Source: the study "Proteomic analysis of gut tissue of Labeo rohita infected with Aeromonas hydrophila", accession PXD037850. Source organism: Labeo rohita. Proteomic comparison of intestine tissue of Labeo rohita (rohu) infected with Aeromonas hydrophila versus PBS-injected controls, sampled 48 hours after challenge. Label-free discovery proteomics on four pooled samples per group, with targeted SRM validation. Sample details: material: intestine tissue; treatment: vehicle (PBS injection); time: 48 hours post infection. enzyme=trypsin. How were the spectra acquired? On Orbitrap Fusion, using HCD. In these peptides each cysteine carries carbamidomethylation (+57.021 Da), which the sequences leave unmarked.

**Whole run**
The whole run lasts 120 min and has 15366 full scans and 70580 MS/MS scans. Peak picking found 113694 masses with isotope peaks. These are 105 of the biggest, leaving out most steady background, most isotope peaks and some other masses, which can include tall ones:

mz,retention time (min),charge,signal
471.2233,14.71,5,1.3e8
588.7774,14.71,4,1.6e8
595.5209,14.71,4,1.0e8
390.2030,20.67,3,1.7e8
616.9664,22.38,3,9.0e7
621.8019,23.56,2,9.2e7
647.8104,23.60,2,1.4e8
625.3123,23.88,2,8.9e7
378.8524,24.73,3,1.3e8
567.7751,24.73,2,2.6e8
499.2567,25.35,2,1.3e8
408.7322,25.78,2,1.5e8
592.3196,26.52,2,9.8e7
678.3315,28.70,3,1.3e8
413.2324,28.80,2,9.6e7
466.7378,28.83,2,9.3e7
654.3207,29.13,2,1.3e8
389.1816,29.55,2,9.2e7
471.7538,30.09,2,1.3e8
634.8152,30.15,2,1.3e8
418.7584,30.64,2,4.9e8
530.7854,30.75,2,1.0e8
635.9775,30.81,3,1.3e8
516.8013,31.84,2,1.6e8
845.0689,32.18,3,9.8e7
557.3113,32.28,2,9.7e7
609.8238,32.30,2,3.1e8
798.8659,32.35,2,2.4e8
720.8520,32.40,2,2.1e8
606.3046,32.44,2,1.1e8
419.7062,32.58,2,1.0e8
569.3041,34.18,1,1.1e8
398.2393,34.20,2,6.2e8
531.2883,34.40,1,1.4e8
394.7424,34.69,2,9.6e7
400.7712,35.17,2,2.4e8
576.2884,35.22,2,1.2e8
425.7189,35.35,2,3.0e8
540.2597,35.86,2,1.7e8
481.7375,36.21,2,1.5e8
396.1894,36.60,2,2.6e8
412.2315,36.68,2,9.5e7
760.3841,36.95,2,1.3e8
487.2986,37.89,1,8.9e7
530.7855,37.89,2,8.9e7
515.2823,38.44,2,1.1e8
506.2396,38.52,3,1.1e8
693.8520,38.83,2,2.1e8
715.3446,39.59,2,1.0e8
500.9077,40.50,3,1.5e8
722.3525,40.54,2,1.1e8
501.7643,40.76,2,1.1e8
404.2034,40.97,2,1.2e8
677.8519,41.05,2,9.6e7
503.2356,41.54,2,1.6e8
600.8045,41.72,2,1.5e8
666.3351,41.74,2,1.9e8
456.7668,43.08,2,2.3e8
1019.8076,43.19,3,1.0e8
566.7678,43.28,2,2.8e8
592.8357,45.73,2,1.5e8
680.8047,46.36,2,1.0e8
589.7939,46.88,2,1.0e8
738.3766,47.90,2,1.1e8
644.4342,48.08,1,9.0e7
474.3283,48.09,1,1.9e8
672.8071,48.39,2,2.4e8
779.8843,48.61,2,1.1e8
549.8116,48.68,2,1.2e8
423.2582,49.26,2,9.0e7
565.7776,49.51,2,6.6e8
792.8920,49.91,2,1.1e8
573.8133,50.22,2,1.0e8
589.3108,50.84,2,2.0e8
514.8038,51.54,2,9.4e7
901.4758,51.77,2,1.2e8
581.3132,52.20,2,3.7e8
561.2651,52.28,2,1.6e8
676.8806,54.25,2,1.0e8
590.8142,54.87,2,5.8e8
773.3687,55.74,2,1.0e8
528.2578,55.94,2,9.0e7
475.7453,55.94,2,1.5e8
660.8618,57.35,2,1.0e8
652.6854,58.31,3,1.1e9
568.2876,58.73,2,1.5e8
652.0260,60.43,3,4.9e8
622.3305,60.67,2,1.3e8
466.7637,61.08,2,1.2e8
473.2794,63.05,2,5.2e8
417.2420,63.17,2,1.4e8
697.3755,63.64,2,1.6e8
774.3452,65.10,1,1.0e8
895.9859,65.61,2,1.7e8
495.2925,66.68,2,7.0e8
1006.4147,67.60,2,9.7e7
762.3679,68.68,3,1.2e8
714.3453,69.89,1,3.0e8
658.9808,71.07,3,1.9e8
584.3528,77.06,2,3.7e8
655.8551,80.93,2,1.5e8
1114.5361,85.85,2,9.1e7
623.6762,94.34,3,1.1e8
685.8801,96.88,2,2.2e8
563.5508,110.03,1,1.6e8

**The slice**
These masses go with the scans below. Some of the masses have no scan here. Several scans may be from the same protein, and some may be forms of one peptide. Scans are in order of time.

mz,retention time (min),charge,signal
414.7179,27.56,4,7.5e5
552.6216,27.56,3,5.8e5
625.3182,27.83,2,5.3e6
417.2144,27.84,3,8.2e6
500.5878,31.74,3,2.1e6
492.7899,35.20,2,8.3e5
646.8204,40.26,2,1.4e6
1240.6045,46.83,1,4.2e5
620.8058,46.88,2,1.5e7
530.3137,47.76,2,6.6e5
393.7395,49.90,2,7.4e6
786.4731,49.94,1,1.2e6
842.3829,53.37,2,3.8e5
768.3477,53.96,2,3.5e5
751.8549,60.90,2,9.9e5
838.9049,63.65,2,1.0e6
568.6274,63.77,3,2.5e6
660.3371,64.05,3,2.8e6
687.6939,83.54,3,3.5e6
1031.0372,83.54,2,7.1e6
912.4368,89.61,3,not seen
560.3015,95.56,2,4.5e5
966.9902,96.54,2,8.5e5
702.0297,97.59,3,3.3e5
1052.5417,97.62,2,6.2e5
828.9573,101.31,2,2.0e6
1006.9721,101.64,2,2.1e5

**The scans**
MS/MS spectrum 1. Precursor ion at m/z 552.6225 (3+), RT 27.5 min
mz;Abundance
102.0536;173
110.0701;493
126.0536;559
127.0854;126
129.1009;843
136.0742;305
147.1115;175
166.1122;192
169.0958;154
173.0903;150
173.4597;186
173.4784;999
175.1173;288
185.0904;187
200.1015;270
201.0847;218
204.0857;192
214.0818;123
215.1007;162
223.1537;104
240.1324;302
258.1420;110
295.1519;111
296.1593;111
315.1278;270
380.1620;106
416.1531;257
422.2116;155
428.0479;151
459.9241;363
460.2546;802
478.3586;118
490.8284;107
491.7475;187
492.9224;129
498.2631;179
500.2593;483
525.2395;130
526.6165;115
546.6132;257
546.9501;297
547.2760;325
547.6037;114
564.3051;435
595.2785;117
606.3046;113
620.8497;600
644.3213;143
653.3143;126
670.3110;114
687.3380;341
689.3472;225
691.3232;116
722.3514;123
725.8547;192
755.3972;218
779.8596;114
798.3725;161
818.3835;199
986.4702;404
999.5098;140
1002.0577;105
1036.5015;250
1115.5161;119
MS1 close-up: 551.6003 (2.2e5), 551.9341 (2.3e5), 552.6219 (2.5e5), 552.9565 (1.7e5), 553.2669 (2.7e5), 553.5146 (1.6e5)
Best match: YDHLKPIAEEERR, probability 99%
Protein: Potassium voltage-gated channel subfamily V member 2 (H4Q32_003328, A0ABQ8MSV2)
Interpreted peaks: 175.12 = y1+ | 166.11 = y2++ | 460.25 = y3+ | 295.15 = y4++ | 999.51 = y8+ | 500.26 = y8++ | 564.31 = y9++ | 620.85 = y10++ | 498.26 = y12+++ | 416.15 = b3+ | 491.75 = y8-NH3++ | 546.61 = precursor-H2O+++ | 102.05 = immonium E | 110.07 = immonium H | 136.07 = immonium Y | 546.95 = precursor-H2O+++ isotope

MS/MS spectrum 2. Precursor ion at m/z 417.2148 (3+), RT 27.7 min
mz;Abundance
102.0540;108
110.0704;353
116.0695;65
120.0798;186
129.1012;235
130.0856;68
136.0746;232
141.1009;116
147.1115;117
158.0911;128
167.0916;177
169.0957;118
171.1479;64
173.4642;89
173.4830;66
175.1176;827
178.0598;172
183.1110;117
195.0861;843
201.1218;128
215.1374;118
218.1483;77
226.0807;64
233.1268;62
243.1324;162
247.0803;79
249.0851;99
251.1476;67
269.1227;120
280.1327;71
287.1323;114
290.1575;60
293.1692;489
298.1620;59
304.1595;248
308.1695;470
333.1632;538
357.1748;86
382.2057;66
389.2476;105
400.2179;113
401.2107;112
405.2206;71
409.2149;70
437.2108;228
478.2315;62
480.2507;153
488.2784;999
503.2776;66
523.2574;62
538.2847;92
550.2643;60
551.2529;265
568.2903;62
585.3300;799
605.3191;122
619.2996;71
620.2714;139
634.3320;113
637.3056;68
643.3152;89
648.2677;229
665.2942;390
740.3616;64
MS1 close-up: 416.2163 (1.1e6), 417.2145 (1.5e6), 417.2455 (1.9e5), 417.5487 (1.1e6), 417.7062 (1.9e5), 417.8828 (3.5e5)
Best match: GHLENNPALER, probability 99%
Protein: 60S acidic ribosomal protein P0 (ROHU_005327, A0A498NCF3)
Interpreted peaks: 175.12 = y1+ | 304.16 = y2+ | 488.28 = y4+ | 585.33 = y5+ | 293.17 = y5++ | 195.09 = b2+ | 308.17 = b3+ | 437.21 = b4+ | 551.25 = b5+ | 665.29 = b6+ | 158.09 = y1-NH3+ | 287.13 = y2-NH3+ | 400.22 = y3-NH3+ | 290.16 = b3-H2O+ | 648.27 = b6-NH3+ | 167.09 = a2+ | 409.21 = a4+ | 523.26 = a5+ | 141.10 = int(PA-CO) | 169.10 = int(PA) | 215.14 = int(LE-CO) | 243.13 = int(LE) | 251.15 = int(HL) | 357.17 = int(LEN) | 102.05 = immonium E | 110.07 = immonium H

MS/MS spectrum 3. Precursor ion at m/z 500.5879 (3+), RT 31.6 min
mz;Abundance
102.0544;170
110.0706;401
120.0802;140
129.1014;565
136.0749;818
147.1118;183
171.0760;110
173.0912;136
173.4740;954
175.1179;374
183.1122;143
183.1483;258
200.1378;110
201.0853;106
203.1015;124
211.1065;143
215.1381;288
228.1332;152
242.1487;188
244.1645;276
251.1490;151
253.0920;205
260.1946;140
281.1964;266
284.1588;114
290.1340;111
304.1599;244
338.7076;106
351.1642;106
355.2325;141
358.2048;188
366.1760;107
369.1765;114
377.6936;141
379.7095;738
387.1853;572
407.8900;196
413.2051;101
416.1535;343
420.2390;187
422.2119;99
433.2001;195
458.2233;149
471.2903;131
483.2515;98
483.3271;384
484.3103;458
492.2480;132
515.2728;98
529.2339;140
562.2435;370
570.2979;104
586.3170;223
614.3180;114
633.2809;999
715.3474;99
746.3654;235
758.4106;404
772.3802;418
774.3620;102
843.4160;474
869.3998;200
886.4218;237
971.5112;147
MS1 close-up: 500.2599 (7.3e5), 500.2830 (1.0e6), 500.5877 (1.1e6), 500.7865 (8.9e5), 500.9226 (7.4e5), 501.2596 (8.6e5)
Relative to scan 1, the neutral mass is about 156.10 Da lighter. The peaks in common include scan 1's b3+ and y1+. Shifted by that mass, divided by the ion's charge: scan 1's y3+ to 304.16 (y2+ here), y8+ to 843.42 (y7+ here), y8++ to 422.21 (y7++ here).
Best match: YDHLKPIAEEER, probability 99%
Protein: Potassium voltage-gated channel subfamily V member 2 (H4Q32_003328, A0ABQ8MSV2)
Interpreted peaks: 175.12 = y1+ | 304.16 = y2+ | 433.20 = y3+ | 562.24 = y4+ | 633.28 = y5+ | 746.37 = y6+ | 843.42 = y7+ | 422.21 = y7++ | 971.51 = y8+ | 407.89 = y10+++ | 416.15 = b3+ | 529.23 = b4+ | 377.69 = b6++ | 413.21 = y7-H2O++ | 366.18 = int(DHL) | 102.05 = immonium E | 110.07 = immonium H | 136.07 = immonium Y

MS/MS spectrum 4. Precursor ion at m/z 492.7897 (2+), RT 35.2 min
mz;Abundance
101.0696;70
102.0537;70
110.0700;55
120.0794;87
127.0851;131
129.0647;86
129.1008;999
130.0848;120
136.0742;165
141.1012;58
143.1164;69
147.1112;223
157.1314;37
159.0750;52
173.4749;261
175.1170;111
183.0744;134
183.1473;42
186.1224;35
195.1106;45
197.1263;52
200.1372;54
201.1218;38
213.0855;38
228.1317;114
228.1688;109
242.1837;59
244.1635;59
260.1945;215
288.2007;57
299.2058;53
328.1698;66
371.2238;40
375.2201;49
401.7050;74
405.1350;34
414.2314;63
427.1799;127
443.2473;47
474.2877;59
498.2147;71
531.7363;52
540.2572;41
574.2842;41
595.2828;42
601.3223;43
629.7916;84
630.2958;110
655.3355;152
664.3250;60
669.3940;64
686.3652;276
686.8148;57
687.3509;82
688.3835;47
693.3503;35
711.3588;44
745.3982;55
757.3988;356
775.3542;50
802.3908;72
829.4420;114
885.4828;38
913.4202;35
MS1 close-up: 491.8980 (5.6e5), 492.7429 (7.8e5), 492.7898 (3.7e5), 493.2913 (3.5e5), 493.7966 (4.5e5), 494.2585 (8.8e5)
Best match: VKAPDVDIK, probability 99%
Protein: Neuroblast differentiation-associated AHNAK isoform X1 (ROHU_014471, A0A498NSX2)
Interpreted peaks: 147.11 = y1+ | 260.19 = y2+ | 375.22 = y3+ | 474.29 = y4+ | 686.37 = y6+ | 757.40 = y7+ | 443.25 = y8++ | 228.17 = b2+ | 299.21 = b3+ | 129.10 = y1-H2O+ | 130.08 = y1-NH3+ | 242.18 = y2-H2O+ | 427.18 = int(PDVD) | 540.26 = int(PDVDI)

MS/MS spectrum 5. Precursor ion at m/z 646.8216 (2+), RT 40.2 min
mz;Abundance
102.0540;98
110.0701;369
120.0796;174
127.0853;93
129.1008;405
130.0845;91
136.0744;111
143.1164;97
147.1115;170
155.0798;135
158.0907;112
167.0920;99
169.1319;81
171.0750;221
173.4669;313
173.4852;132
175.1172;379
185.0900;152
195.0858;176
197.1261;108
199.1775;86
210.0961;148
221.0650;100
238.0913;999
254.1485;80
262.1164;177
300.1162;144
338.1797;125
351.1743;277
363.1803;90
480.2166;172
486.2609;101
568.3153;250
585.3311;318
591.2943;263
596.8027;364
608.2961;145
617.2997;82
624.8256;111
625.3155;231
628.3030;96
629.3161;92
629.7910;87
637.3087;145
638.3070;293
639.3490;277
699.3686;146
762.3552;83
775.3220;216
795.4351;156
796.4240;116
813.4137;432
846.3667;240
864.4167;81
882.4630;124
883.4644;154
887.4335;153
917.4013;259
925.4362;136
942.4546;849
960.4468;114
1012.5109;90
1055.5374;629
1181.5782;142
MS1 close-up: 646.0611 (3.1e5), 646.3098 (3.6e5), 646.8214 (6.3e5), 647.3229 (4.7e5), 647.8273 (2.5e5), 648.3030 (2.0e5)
Relative to scan 2, this peptide measures about 43.01 Da heavier. Recurring here: scan 2's y1+ and y5+. Shifted by that mass: scan 2's b2+ to 238.09, b3+ to 351.17, b4+ to 480.22.
Best match: [Carbamyl]-GHLENNPALER, probability 90%
Protein: 60S acidic ribosomal protein P0 (ROHU_005327, A0A498NCF3)
Interpreted peaks: 175.12 = y1+ | 585.33 = y5+ | 699.37 = y6+ | 813.41 = y7+ | 942.45 = y8+ | 1055.54 = y9+ | 596.80 = y10++ | 238.09 = b2+ | 351.17 = b3+ | 480.22 = b4+ | 158.09 = y1-NH3+ | 925.44 = y8-NH3+ | 210.10 = a2+ | 638.31 = precursor-NH3++ | 102.05 = immonium E | 110.07 = immonium H

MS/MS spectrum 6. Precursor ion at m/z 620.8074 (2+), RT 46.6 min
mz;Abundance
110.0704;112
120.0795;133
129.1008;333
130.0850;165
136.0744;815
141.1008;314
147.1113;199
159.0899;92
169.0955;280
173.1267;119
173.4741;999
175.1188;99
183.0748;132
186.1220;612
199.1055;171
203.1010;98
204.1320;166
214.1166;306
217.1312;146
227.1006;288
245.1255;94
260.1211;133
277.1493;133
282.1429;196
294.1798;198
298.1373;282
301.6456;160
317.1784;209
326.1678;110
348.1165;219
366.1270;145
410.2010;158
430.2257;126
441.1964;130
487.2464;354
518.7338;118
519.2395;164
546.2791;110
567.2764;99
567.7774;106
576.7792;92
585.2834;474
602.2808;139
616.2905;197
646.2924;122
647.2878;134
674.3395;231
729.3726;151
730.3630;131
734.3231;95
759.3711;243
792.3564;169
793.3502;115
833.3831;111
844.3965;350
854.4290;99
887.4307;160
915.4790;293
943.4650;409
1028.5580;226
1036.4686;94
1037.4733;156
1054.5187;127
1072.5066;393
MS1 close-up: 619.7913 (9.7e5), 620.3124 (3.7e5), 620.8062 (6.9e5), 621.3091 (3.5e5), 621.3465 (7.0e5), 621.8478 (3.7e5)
Best match: APEVDIEGPEGK, probability 99%
Protein: Neuroblast differentiation-associated AHNAK isoform X1 (ROHU_014471, A0A498NSX2)
Interpreted peaks: 147.11 = y1+ | 204.13 = y2+ | 430.23 = y4+ | 487.25 = y5+ | 616.29 = y6+ | 729.37 = y7+ | 844.40 = y8+ | 943.47 = y9+ | 1072.51 = y10+ | 585.28 = y11++ | 169.10 = b2+ | 298.14 = b3+ | 1037.47 = b10+ | 129.10 = y1-H2O+ | 130.09 = y1-NH3+ | 186.12 = y2-H2O+ | 141.10 = a2+ | 326.17 = int(PEV) | 441.20 = int(PEVD)

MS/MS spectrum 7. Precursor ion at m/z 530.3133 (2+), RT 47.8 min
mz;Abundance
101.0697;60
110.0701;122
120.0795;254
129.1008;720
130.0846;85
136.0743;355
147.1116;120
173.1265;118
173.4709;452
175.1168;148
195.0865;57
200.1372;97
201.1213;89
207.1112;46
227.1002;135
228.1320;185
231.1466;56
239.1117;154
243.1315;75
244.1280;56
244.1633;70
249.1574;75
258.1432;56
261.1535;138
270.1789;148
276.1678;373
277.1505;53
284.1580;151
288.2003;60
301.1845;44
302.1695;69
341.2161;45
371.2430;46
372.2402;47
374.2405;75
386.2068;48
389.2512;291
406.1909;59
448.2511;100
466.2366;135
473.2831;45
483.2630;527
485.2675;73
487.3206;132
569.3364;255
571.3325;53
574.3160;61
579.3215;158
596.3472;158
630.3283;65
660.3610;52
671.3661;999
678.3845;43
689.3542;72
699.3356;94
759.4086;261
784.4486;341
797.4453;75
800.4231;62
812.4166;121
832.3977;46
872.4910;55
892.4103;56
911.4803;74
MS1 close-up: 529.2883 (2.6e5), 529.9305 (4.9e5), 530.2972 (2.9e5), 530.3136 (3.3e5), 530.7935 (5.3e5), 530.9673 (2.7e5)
Best match: FKIPSVSGPK, probability 99%
Protein: Neuroblast differentiation-associated AHNAK isoform X1 (ROHU_014471, A0A498NSX2)
Interpreted peaks: 147.11 = y1+ | 244.16 = y2+ | 301.18 = y3+ | 574.32 = y6+ | 671.37 = y7+ | 784.45 = y8+ | 276.17 = b2+ | 389.25 = b3+ | 129.10 = y1-H2O+ | 130.08 = y1-NH3+ | 284.16 = y3-NH3+ | 371.24 = b3-H2O+ | 448.25 = b9-H2O++ | 244.13 = int(VSG) | 120.08 = immonium F
Likely also present: STLYLPPNR, charge 2, m/z 530.79; its peaks: 175.12 = y1+ | 302.17 = b3+ | 483.26 = y4+ | 596.35 = y5+ | 759.41 = y6+ | 872.49 = y7+

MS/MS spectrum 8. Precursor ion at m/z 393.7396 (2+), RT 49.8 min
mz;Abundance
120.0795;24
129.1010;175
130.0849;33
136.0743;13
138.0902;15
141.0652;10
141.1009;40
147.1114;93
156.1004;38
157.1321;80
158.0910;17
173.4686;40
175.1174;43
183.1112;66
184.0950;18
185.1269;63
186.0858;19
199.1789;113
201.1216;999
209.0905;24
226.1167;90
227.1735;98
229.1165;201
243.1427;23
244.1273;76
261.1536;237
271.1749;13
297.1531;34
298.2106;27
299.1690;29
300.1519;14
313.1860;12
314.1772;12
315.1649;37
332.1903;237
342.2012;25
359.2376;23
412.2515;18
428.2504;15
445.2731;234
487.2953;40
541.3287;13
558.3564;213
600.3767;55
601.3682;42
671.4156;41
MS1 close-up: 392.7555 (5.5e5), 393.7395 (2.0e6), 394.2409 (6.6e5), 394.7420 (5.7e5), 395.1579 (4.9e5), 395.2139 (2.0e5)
Best match: DLLLANK, probability 98%
Protein: 60S acidic ribosomal protein P0 (ROHU_005327, A0A498NCF3)
Interpreted peaks: 147.11 = y1+ | 261.15 = y2+ | 332.19 = y3+ | 445.27 = y4+ | 558.36 = y5+ | 229.12 = b2+ | 342.20 = b3+ | 129.10 = y1-H2O+ | 130.08 = y1-NH3+ | 243.14 = y2-H2O+ | 244.13 = y2-NH3+ | 314.18 = y3-H2O+ | 315.16 = y3-NH3+ | 428.25 = y4-NH3+ | 541.33 = y5-NH3+ | 201.12 = a2+ | 157.13 = int(LA-CO) | 158.09 = int(AN-CO) | 185.13 = int(LA) | 186.09 = int(AN) | 199.18 = int(LL-CO) | 227.17 = int(LL) | 298.21 = int(LLA) | 299.17 = int(LAN) | 412.25 = int(LLAN)

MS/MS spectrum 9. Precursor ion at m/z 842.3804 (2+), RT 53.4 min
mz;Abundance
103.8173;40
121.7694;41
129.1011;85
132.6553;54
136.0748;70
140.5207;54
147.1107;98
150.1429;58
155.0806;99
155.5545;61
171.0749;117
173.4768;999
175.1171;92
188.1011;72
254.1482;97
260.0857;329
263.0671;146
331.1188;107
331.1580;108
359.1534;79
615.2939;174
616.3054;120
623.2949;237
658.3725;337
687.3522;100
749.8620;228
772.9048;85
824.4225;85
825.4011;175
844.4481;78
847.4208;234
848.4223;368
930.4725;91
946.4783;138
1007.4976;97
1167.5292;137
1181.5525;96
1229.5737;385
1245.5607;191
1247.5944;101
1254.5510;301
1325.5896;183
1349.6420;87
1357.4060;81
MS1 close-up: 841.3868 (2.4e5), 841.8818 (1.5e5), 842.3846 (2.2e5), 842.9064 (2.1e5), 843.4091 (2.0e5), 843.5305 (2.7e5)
Best match: SGDVASCYADPTLAEK, probability 99%
Protein: UDP-N-acetylglucosamine 4-epimerase (H4Q32_011048, A0ABQ8LUM9)
Interpreted peaks: 147.11 = y1+ | 658.37 = y6+ | 844.45 = y8+ | 1007.50 = y9+ | 1167.53 = y10+ | 1254.55 = y11+ | 1325.59 = y12+ | 260.09 = b3+ | 359.15 = b4+ | 129.10 = y1-H2O+ | 331.16 = a4+ | 136.07 = immonium Y

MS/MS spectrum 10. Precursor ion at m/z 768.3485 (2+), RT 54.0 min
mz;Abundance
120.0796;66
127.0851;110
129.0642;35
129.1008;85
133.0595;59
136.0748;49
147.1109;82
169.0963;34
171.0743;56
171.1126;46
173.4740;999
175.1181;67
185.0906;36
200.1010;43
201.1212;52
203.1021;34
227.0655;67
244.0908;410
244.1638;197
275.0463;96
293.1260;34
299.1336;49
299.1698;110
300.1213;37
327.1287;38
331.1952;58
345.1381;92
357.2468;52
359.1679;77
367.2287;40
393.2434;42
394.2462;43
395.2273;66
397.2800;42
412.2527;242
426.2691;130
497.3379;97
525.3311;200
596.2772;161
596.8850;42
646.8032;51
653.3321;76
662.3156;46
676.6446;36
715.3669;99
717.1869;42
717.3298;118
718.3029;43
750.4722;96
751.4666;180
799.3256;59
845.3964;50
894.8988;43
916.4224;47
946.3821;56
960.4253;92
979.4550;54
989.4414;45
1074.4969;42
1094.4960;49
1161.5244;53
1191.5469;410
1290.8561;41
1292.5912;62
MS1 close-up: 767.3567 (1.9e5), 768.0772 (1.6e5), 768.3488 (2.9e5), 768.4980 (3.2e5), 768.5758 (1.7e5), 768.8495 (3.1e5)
Best match: DQTPDENDEVFVK, probability 99%
Protein: Insulin-like growth factor 2 mRNA-binding 2 isoform X1 (ROHU_019569, A0A498N8N6)
Interpreted peaks: 147.11 = y1+ | 393.24 = y3+ | 979.46 = y8+ | 1094.50 = y9+ | 1191.55 = y10+ | 596.28 = y10++ | 1292.59 = y11+ | 646.80 = y11++ | 244.09 = b2+ | 345.14 = b3+ | 129.10 = y1-H2O+ | 227.07 = b2-NH3+ | 327.13 = b3-H2O+ | 120.08 = immonium F

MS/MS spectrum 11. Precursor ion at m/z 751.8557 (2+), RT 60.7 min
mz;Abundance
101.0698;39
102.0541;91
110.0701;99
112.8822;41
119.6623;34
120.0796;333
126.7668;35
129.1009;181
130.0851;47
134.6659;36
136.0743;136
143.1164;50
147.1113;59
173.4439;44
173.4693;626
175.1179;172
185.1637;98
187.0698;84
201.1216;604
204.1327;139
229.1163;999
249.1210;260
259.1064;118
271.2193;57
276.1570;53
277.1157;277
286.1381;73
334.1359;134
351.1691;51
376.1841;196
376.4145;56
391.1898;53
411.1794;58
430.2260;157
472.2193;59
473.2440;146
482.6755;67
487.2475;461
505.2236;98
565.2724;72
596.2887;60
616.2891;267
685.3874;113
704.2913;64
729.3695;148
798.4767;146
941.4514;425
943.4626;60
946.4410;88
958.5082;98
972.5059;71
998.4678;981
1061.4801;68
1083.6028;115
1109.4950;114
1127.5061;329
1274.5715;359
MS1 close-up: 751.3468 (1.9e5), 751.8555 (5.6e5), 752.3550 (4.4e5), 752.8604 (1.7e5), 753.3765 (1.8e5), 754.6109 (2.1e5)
Best match: VEFEGPDIEGPEGK, probability 99%
Protein: Neuroblast differentiation-associated AHNAK isoform X1 (ROHU_014471, A0A498NSX2)
Interpreted peaks: 147.11 = y1+ | 204.13 = y2+ | 430.23 = y4+ | 487.25 = y5+ | 616.29 = y6+ | 729.37 = y7+ | 941.45 = y9+ | 998.47 = y10+ | 1127.51 = y11+ | 1274.57 = y12+ | 229.12 = b2+ | 376.18 = b3+ | 505.22 = b4+ | 129.10 = y1-H2O+ | 130.09 = y1-NH3+ | 1109.50 = y11-H2O+ | 201.12 = a2+ | 187.07 = int(EG) | 249.12 = int(EF-CO) | 259.11 = int(EF-H2O) | 277.12 = int(EF) | 334.14 = int(FEG) | 102.05 = immonium E | 120.08 = immonium F

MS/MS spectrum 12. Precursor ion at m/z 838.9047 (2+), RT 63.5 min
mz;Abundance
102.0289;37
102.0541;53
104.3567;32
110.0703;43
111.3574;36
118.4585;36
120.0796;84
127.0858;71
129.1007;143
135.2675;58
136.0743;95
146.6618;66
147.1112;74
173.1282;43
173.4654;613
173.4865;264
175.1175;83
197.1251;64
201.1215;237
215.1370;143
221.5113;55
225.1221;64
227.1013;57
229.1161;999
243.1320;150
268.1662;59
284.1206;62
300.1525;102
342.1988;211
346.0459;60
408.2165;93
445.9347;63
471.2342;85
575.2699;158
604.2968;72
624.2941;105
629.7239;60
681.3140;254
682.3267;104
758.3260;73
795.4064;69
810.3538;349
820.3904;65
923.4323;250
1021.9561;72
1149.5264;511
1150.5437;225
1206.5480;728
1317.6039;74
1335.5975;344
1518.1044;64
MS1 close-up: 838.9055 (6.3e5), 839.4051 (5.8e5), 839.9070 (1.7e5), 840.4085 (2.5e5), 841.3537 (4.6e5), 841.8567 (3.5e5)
Best match: VEIEGPEIEGSEGGFK, probability 99%
Protein: Neuroblast differentiation-associated AHNAK isoform X1 (ROHU_014471, A0A498NSX2)
Interpreted peaks: 147.11 = y1+ | 408.22 = y4+ | 624.29 = y6+ | 681.31 = y7+ | 810.35 = y8+ | 923.43 = y9+ | 1149.53 = y11+ | 575.27 = y11++ | 1206.55 = y12+ | 1335.60 = y13+ | 229.12 = b2+ | 342.20 = b3+ | 471.23 = b4+ | 129.10 = y1-H2O+ | 201.12 = a2+ | 215.14 = int(EI-CO) | 225.12 = int(EI-H2O) | 227.10 = int(PE) | 243.13 = int(EI) | 284.12 = int(EGP) | 300.15 = int(IEG) | 102.05 = immonium E | 120.08 = immonium F

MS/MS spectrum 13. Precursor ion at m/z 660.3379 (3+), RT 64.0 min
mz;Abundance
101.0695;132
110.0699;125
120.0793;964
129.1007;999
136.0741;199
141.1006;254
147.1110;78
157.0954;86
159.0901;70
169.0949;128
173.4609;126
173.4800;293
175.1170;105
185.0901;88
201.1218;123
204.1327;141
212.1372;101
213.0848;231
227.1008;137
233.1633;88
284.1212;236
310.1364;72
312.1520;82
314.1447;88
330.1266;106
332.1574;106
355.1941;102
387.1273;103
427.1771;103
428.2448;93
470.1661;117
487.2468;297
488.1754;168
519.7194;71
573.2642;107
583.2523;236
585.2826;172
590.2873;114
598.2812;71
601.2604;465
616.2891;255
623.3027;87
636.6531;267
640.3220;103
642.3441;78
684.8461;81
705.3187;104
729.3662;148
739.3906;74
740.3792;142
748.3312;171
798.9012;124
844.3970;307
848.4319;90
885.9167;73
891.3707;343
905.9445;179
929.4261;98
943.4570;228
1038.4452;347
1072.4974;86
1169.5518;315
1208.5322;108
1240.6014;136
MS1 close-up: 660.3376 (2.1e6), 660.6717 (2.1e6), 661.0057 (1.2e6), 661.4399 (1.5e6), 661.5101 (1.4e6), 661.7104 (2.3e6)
Compared with scan 6, this peptide measures about 738.39 Da heavier. Shared peaks include scan 6's y2+, y5+, y6+, y7+, y8+, y9+, y10+ and y11++.
Best match: APDVDIKAPEVDIEGPEGK, probability 99%
Protein: Neuroblast differentiation-associated AHNAK isoform X1 (ROHU_014471, A0A498NSX2)
Interpreted peaks: 147.11 = y1+ | 204.13 = y2+ | 487.25 = y5+ | 616.29 = y6+ | 729.37 = y7+ | 844.40 = y8+ | 943.46 = y9+ | 1072.50 = y10+ | 1169.55 = y11+ | 585.28 = y11++ | 1240.60 = y12+ | 684.85 = y13++ | 798.90 = y15++ | 848.43 = y16++ | 905.94 = y17++ | 636.65 = y18+++ | 169.09 = b2+ | 284.12 = b3+ | 739.39 = b7+ | 129.10 = y1-H2O+ | 598.28 = y6-H2O+ | 141.10 = a2+ | 312.15 = int(PDV) | 330.13 = int(DVD) | 427.18 = int(PDVD) | 428.24 = int(DIKA)

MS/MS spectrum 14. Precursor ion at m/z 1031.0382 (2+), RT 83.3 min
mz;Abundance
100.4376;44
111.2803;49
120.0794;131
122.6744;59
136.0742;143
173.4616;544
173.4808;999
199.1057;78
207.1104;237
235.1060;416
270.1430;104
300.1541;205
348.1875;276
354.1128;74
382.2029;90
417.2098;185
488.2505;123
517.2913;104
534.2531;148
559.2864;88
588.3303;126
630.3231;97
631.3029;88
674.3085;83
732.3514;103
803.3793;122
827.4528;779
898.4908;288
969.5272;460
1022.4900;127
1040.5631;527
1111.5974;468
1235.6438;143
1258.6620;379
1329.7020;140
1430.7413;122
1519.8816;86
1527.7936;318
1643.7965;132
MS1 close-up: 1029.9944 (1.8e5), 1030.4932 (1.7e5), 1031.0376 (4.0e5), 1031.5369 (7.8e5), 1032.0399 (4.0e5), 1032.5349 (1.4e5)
Best match: AYLADPTAFAAAAPAAAAAEVK, probability 99%
Protein: 60S acidic ribosomal protein P0 (ROHU_005327, A0A498NCF3)
Interpreted peaks: 517.29 = y5+ | 588.33 = y6+ | 827.45 = y9+ | 898.49 = y10+ | 969.53 = y11+ | 1040.56 = y12+ | 1111.60 = y13+ | 1258.66 = y14+ | 1329.70 = y15+ | 1430.74 = y16+ | 1527.79 = y17+ | 235.11 = b2+ | 348.19 = b3+ | 534.25 = b5+ | 631.30 = b6+ | 732.35 = b7+ | 803.38 = b8+ | 207.11 = a2+ | 199.11 = int(PT) | 270.14 = int(PTA) | 300.15 = int(LAD) | 382.20 = int(PAAAA) | 417.21 = int(PTAF) | 120.08 = immonium F | 136.07 = immonium Y

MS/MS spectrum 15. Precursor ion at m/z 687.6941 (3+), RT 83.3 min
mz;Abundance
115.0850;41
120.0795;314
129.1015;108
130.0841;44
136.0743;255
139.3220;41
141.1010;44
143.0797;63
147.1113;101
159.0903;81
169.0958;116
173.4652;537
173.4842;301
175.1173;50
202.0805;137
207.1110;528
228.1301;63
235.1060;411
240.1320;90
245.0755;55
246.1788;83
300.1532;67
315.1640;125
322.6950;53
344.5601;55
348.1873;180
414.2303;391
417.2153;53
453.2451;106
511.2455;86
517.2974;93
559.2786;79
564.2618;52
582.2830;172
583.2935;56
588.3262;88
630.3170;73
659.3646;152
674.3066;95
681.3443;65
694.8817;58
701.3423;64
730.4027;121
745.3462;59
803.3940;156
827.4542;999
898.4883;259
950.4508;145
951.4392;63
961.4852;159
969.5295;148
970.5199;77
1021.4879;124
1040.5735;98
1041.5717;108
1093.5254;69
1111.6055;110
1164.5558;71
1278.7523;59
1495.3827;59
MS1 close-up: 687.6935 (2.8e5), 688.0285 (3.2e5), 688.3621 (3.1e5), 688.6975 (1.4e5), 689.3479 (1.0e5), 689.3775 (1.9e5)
Same neutral mass as scan 14, at another charge and at about the same time. The peaks in common include that scan's b8+, y5+, y6+, y9+, y10+, y11+, y12+ and y13+.
Best match: AYLADPTAFAAAAPAAAAAEVK, probability 99%
Protein: 60S acidic ribosomal protein P0 (ROHU_005327, A0A498NCF3)
Interpreted peaks: 147.11 = y1+ | 246.18 = y2+ | 517.30 = y5+ | 588.33 = y6+ | 659.36 = y7+ | 730.40 = y8+ | 827.45 = y9+ | 414.23 = y9++ | 898.49 = y10+ | 969.53 = y11+ | 1040.57 = y12+ | 1111.61 = y13+ | 235.11 = b2+ | 348.19 = b3+ | 803.39 = b8+ | 950.45 = b9+ | 1021.49 = b10+ | 129.10 = y1-H2O+ | 130.08 = y1-NH3+ | 207.11 = a2+ | 115.09 = int(AA-CO) | 141.10 = int(AP-CO) | 143.08 = int(AA) | 169.10 = int(AP) | 240.13 = int(AAP) | 300.15 = int(LAD) | 559.28 = int(PTAFAA) | 120.08 = immonium F | 136.07 = immonium Y | 1041.57 = y12+ isotope

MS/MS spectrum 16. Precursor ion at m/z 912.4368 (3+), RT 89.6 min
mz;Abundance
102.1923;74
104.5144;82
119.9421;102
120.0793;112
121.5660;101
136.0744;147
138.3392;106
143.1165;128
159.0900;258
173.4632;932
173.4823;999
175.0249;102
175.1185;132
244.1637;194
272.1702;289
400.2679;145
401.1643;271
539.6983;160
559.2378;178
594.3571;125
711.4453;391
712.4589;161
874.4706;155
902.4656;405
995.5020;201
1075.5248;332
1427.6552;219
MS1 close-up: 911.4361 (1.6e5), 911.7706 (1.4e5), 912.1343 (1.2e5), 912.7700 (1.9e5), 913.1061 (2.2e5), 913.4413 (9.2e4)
Best match: DGLDWCNAGWLSDGSVQYPITKPR, probability 90%
Protein: Hyaluronan and proteoglycan link protein 1 (H4Q32_026037, A0ABQ8MDM1)
Interpreted peaks: 175.12 = y1+ | 272.17 = y2+ | 400.27 = y3+ | 711.45 = y6+ | 902.47 = y16++ | 401.16 = b4+ | 136.07 = immonium Y | 159.09 = immonium W

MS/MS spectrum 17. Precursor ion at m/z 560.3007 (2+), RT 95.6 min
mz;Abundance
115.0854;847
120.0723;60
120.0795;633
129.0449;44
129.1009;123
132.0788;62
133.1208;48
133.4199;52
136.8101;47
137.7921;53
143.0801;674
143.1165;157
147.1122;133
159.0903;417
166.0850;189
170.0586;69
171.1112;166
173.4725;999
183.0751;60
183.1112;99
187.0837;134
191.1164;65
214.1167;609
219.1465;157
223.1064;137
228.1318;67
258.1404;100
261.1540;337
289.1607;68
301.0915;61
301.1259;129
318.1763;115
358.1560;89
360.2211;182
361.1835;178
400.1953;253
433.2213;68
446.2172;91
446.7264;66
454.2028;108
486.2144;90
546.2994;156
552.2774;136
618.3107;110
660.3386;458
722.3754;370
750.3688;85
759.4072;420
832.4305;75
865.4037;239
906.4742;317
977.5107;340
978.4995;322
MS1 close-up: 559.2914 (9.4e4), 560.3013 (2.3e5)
Best match: not identified

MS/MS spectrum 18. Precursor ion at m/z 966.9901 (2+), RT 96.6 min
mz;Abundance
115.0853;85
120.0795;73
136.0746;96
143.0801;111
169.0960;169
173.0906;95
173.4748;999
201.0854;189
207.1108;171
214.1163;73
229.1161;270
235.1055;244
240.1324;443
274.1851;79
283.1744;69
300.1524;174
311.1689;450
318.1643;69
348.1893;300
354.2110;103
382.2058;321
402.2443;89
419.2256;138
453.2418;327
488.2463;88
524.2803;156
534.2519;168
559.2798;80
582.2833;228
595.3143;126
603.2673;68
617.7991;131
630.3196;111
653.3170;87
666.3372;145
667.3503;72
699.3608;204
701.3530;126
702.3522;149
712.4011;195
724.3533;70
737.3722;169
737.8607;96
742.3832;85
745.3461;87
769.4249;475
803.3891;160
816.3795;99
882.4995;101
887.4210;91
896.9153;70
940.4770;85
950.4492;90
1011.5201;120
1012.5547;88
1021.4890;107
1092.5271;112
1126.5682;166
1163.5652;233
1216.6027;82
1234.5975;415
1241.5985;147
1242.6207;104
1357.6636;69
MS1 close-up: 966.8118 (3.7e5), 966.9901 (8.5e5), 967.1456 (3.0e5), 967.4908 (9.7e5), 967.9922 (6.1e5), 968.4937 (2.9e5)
Relative to scan 15, this peptide measures about 128.09 Da lighter. The peaks in common include that scan's b2+, b3+, b8+, b9+ and b10+. Shifted by that mass: scan 15's y9+ to 699.36 (y8+ here).
Best match: AYLADPTAFAAAAPAAAAAEV, probability 99%
Protein: 60S acidic ribosomal protein P0 (ROHU_005327, A0A498NCF3)
Interpreted peaks: 318.16 = y3+ | 699.36 = y8+ | 235.11 = b2+ | 348.19 = b3+ | 419.23 = b4+ | 534.25 = b5+ | 803.39 = b8+ | 950.45 = b9+ | 1021.49 = b10+ | 1092.53 = b11+ | 1163.57 = b12+ | 1234.60 = b13+ | 229.12 = y2-H2O+ | 300.15 = y3-H2O+ | 207.11 = a2+ | 214.12 = int(AAA) | 240.13 = int(AAP) | 311.17 = int(AAAP) | 382.21 = int(PAAAA) | 453.24 = int(PAAAAA) | 488.25 = int(PTAFA) | 559.28 = int(PTAFAA) | 120.08 = immonium F | 136.07 = immonium Y

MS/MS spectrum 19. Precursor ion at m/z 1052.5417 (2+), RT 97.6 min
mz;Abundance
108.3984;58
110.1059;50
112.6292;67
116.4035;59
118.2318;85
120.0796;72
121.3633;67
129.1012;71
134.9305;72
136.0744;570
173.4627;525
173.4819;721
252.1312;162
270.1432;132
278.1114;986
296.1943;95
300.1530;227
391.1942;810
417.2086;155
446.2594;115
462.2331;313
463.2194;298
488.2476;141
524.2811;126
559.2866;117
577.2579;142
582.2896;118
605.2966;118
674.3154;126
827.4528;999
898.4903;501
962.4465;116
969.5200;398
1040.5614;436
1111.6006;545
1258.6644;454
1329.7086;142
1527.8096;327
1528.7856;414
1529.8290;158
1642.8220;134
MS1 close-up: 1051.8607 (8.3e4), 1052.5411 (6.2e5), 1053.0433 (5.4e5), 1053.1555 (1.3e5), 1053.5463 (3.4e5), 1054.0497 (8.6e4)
Compared with scan 14, the neutral mass is about 43.01 Da heavier. Shared peaks include that scan's y9+, y10+, y11+, y12+, y13+, y14+, y15+ and y17+. Moved by the same mass: that scan's b2+ to 278.11, b3+ to 391.19, b5+ to 577.26, b6+ to 674.32.
Best match: [Carbamyl]-AYLADPTAFAAAAPAAAAAEVK, probability 85%
Protein: 60S acidic ribosomal protein P0 (ROHU_005327, A0A498NCF3)
Interpreted peaks: 446.26 = y4+ | 827.45 = y9+ | 898.49 = y10+ | 969.52 = y11+ | 1040.56 = y12+ | 1111.60 = y13+ | 1258.66 = y14+ | 1329.71 = y15+ | 1527.81 = y17+ | 1642.82 = y18+ | 278.11 = b2+ | 391.19 = b3+ | 462.23 = b4+ | 577.26 = b5+ | 674.32 = b6+ | 129.10 = y1-H2O+ | 252.13 = int(PTA-H2O) | 270.14 = int(PTA) | 300.15 = int(LAD) | 417.21 = int(PTAF) | 488.25 = int(PTAFA) | 559.29 = int(PTAFAA) | 120.08 = immonium F | 136.07 = immonium Y

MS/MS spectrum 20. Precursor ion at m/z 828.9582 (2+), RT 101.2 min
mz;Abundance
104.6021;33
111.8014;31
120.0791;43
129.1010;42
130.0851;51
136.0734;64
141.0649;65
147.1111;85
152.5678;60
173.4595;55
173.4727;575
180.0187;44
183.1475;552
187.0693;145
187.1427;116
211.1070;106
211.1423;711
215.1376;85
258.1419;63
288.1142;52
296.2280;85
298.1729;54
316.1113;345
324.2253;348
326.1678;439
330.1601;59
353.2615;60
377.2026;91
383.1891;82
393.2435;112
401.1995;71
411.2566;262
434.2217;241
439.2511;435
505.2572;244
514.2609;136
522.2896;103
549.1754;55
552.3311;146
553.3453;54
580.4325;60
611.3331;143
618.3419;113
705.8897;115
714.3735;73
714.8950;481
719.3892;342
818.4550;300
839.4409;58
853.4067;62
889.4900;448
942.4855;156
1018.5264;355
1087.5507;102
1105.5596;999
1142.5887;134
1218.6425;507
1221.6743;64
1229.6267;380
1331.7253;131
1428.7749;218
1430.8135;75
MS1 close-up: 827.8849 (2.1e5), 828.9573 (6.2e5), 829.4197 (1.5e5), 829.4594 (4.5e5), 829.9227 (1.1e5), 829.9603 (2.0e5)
Best match: [Acetyl]-SVPLLSEAVTLAGTEK, probability 99%
Protein: palmitoyl-protein hydrolase (H4Q32_006213, A0ABQ8LR75)
Interpreted peaks: 147.11 = y1+ | 377.20 = y3+ | 434.22 = y4+ | 505.26 = y5+ | 618.34 = y6+ | 719.39 = y7+ | 818.46 = y8+ | 889.49 = y9+ | 1018.53 = y10+ | 1105.56 = y11+ | 1218.64 = y12+ | 1331.73 = y13+ | 1428.77 = y14+ | 714.90 = y14++ | 326.17 = b3+ | 439.25 = b4+ | 552.33 = b5+ | 839.44 = b8+ | 129.10 = y1-H2O+ | 130.09 = y1-NH3+ | 258.14 = y2-H2O+ | 1087.55 = y11-H2O+ | 705.89 = y14-H2O++ | 211.11 = b2-H2O+ | 298.17 = a3+ | 411.26 = a4+ | 183.15 = int(PL-CO) | 187.14 = int(TL-CO) | 211.14 = int(PL) | 215.14 = int(TL) | 288.11 = int(SEA) | 324.23 = int(PLL) | 330.16 = int(LSE) | 401.20 = int(LSEA) | 611.33 = int(PLLSEA)

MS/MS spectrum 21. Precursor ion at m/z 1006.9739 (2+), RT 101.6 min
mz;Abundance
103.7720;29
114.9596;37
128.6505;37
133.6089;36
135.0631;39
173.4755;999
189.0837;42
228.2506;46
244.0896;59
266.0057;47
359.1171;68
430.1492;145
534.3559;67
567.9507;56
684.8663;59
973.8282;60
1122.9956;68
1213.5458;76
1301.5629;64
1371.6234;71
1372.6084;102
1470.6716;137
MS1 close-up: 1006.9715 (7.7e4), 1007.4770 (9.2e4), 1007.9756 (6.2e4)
Best match: DQDAIVASFDQLYDAWR, probability 90%
Protein: Hyaluronan and proteoglycan link protein 1 (H4Q32_026037, A0ABQ8MDM1)
Interpreted peaks: 1213.55 = y9+ | 1371.62 = y11+ | 1470.67 = y12+ | 244.09 = b2+ | 359.12 = b3+ | 430.15 = b4+

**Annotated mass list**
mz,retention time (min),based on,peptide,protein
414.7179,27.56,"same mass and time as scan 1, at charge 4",YDHLKPIAEEERR,Potassium voltage-gated channel subfamily V member 2 (A0ABQ8MSV2)
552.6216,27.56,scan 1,YDHLKPIAEEERR,Potassium voltage-gated channel subfamily V member 2 (A0ABQ8MSV2)
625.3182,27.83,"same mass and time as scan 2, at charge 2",GHLENNPALER,60S acidic ribosomal protein P0 (A0A498NCF3)
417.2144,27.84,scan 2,GHLENNPALER,60S acidic ribosomal protein P0 (A0A498NCF3)
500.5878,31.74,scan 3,YDHLKPIAEEER,Potassium voltage-gated channel subfamily V member 2 (A0ABQ8MSV2)
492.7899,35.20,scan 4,VKAPDVDIK,Neuroblast differentiation-associated AHNAK isoform X1 (A0A498NSX2)
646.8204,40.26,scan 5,[Carbamyl]-GHLENNPALER,60S acidic ribosomal protein P0 (A0A498NCF3)
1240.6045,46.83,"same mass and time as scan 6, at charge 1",APEVDIEGPEGK,Neuroblast differentiation-associated AHNAK isoform X1 (A0A498NSX2)
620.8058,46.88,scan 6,APEVDIEGPEGK,Neuroblast differentiation-associated AHNAK isoform X1 (A0A498NSX2)
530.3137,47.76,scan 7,FKIPSVSGPK,Neuroblast differentiation-associated AHNAK isoform X1 (A0A498NSX2)
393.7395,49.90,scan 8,DLLLANK,60S acidic ribosomal protein P0 (A0A498NCF3)
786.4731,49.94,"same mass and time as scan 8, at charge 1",DLLLANK,60S acidic ribosomal protein P0 (A0A498NCF3)
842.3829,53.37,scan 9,SGDVASCYADPTLAEK,UDP-N-acetylglucosamine 4-epimerase (A0ABQ8LUM9)
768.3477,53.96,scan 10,DQTPDENDEVFVK,Insulin-like growth factor 2 mRNA-binding 2 isoform X1 (A0A498N8N6)
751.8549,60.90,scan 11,VEFEGPDIEGPEGK,Neuroblast differentiation-associated AHNAK isoform X1 (A0A498NSX2)
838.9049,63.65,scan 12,VEIEGPEIEGSEGGFK,Neuroblast differentiation-associated AHNAK isoform X1 (A0A498NSX2)
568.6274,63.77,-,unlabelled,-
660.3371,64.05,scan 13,APDVDIKAPEVDIEGPEGK,Neuroblast differentiation-associated AHNAK isoform X1 (A0A498NSX2)
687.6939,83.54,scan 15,AYLADPTAFAAAAPAAAAAEVK,60S acidic ribosomal protein P0 (A0A498NCF3)
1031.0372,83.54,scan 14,AYLADPTAFAAAAPAAAAAEVK,60S acidic ribosomal protein P0 (A0A498NCF3)
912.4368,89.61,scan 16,DGLDWCNAGWLSDGSVQYPITKPR,Hyaluronan and proteoglycan link protein 1 (A0ABQ8MDM1)
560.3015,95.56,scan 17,unlabelled,-
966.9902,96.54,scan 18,AYLADPTAFAAAAPAAAAAEV,60S acidic ribosomal protein P0 (A0A498NCF3)
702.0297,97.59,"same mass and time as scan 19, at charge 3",[Carbamyl]-AYLADPTAFAAAAPAAAAAEVK,60S acidic ribosomal protein P0 (A0A498NCF3)
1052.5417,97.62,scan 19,[Carbamyl]-AYLADPTAFAAAAPAAAAAEVK,60S acidic ribosomal protein P0 (A0A498NCF3)
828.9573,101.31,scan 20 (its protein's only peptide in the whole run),[Acetyl]-SVPLLSEAVTLAGTEK,palmitoyl-protein hydrolase (A0ABQ8LR75) (rests on one peptide)
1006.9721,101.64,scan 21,DQDAIVASFDQLYDAWR,Hyaluronan and proteoglycan link protein 1 (A0ABQ8MDM1)

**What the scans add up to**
- Scans 1 and 3: 2 peptides of Potassium voltage-gated channel subfamily V member 2 (H4Q32_003328, A0ABQ8MSV2). These scans cover residues 591-603 of its 632 residues.
- Scans 2, 5, 8, 14, 15, 18 and 19: 4 peptides of 60S acidic ribosomal protein P0 (ROHU_005327, A0A498NCF3). These scans cover residues 67-77, 100-106 and 267-288 of its 316 residues.
- Scans 4, 6, 7, 11, 12 and 13: 6 peptides of Neuroblast differentiation-associated AHNAK isoform X1 (ROHU_014471, A0A498NSX2). These scans cover residues 1014-1025, 1031-1040, 1075-1088, 1185-1205 and 1255-1270 of its 1535 residues.
- Scans 16 and 21: 2 peptides of Hyaluronan and proteoglycan link protein 1 (H4Q32_026037, A0ABQ8MDM1). These scans cover residues 182-222 of its 353 residues.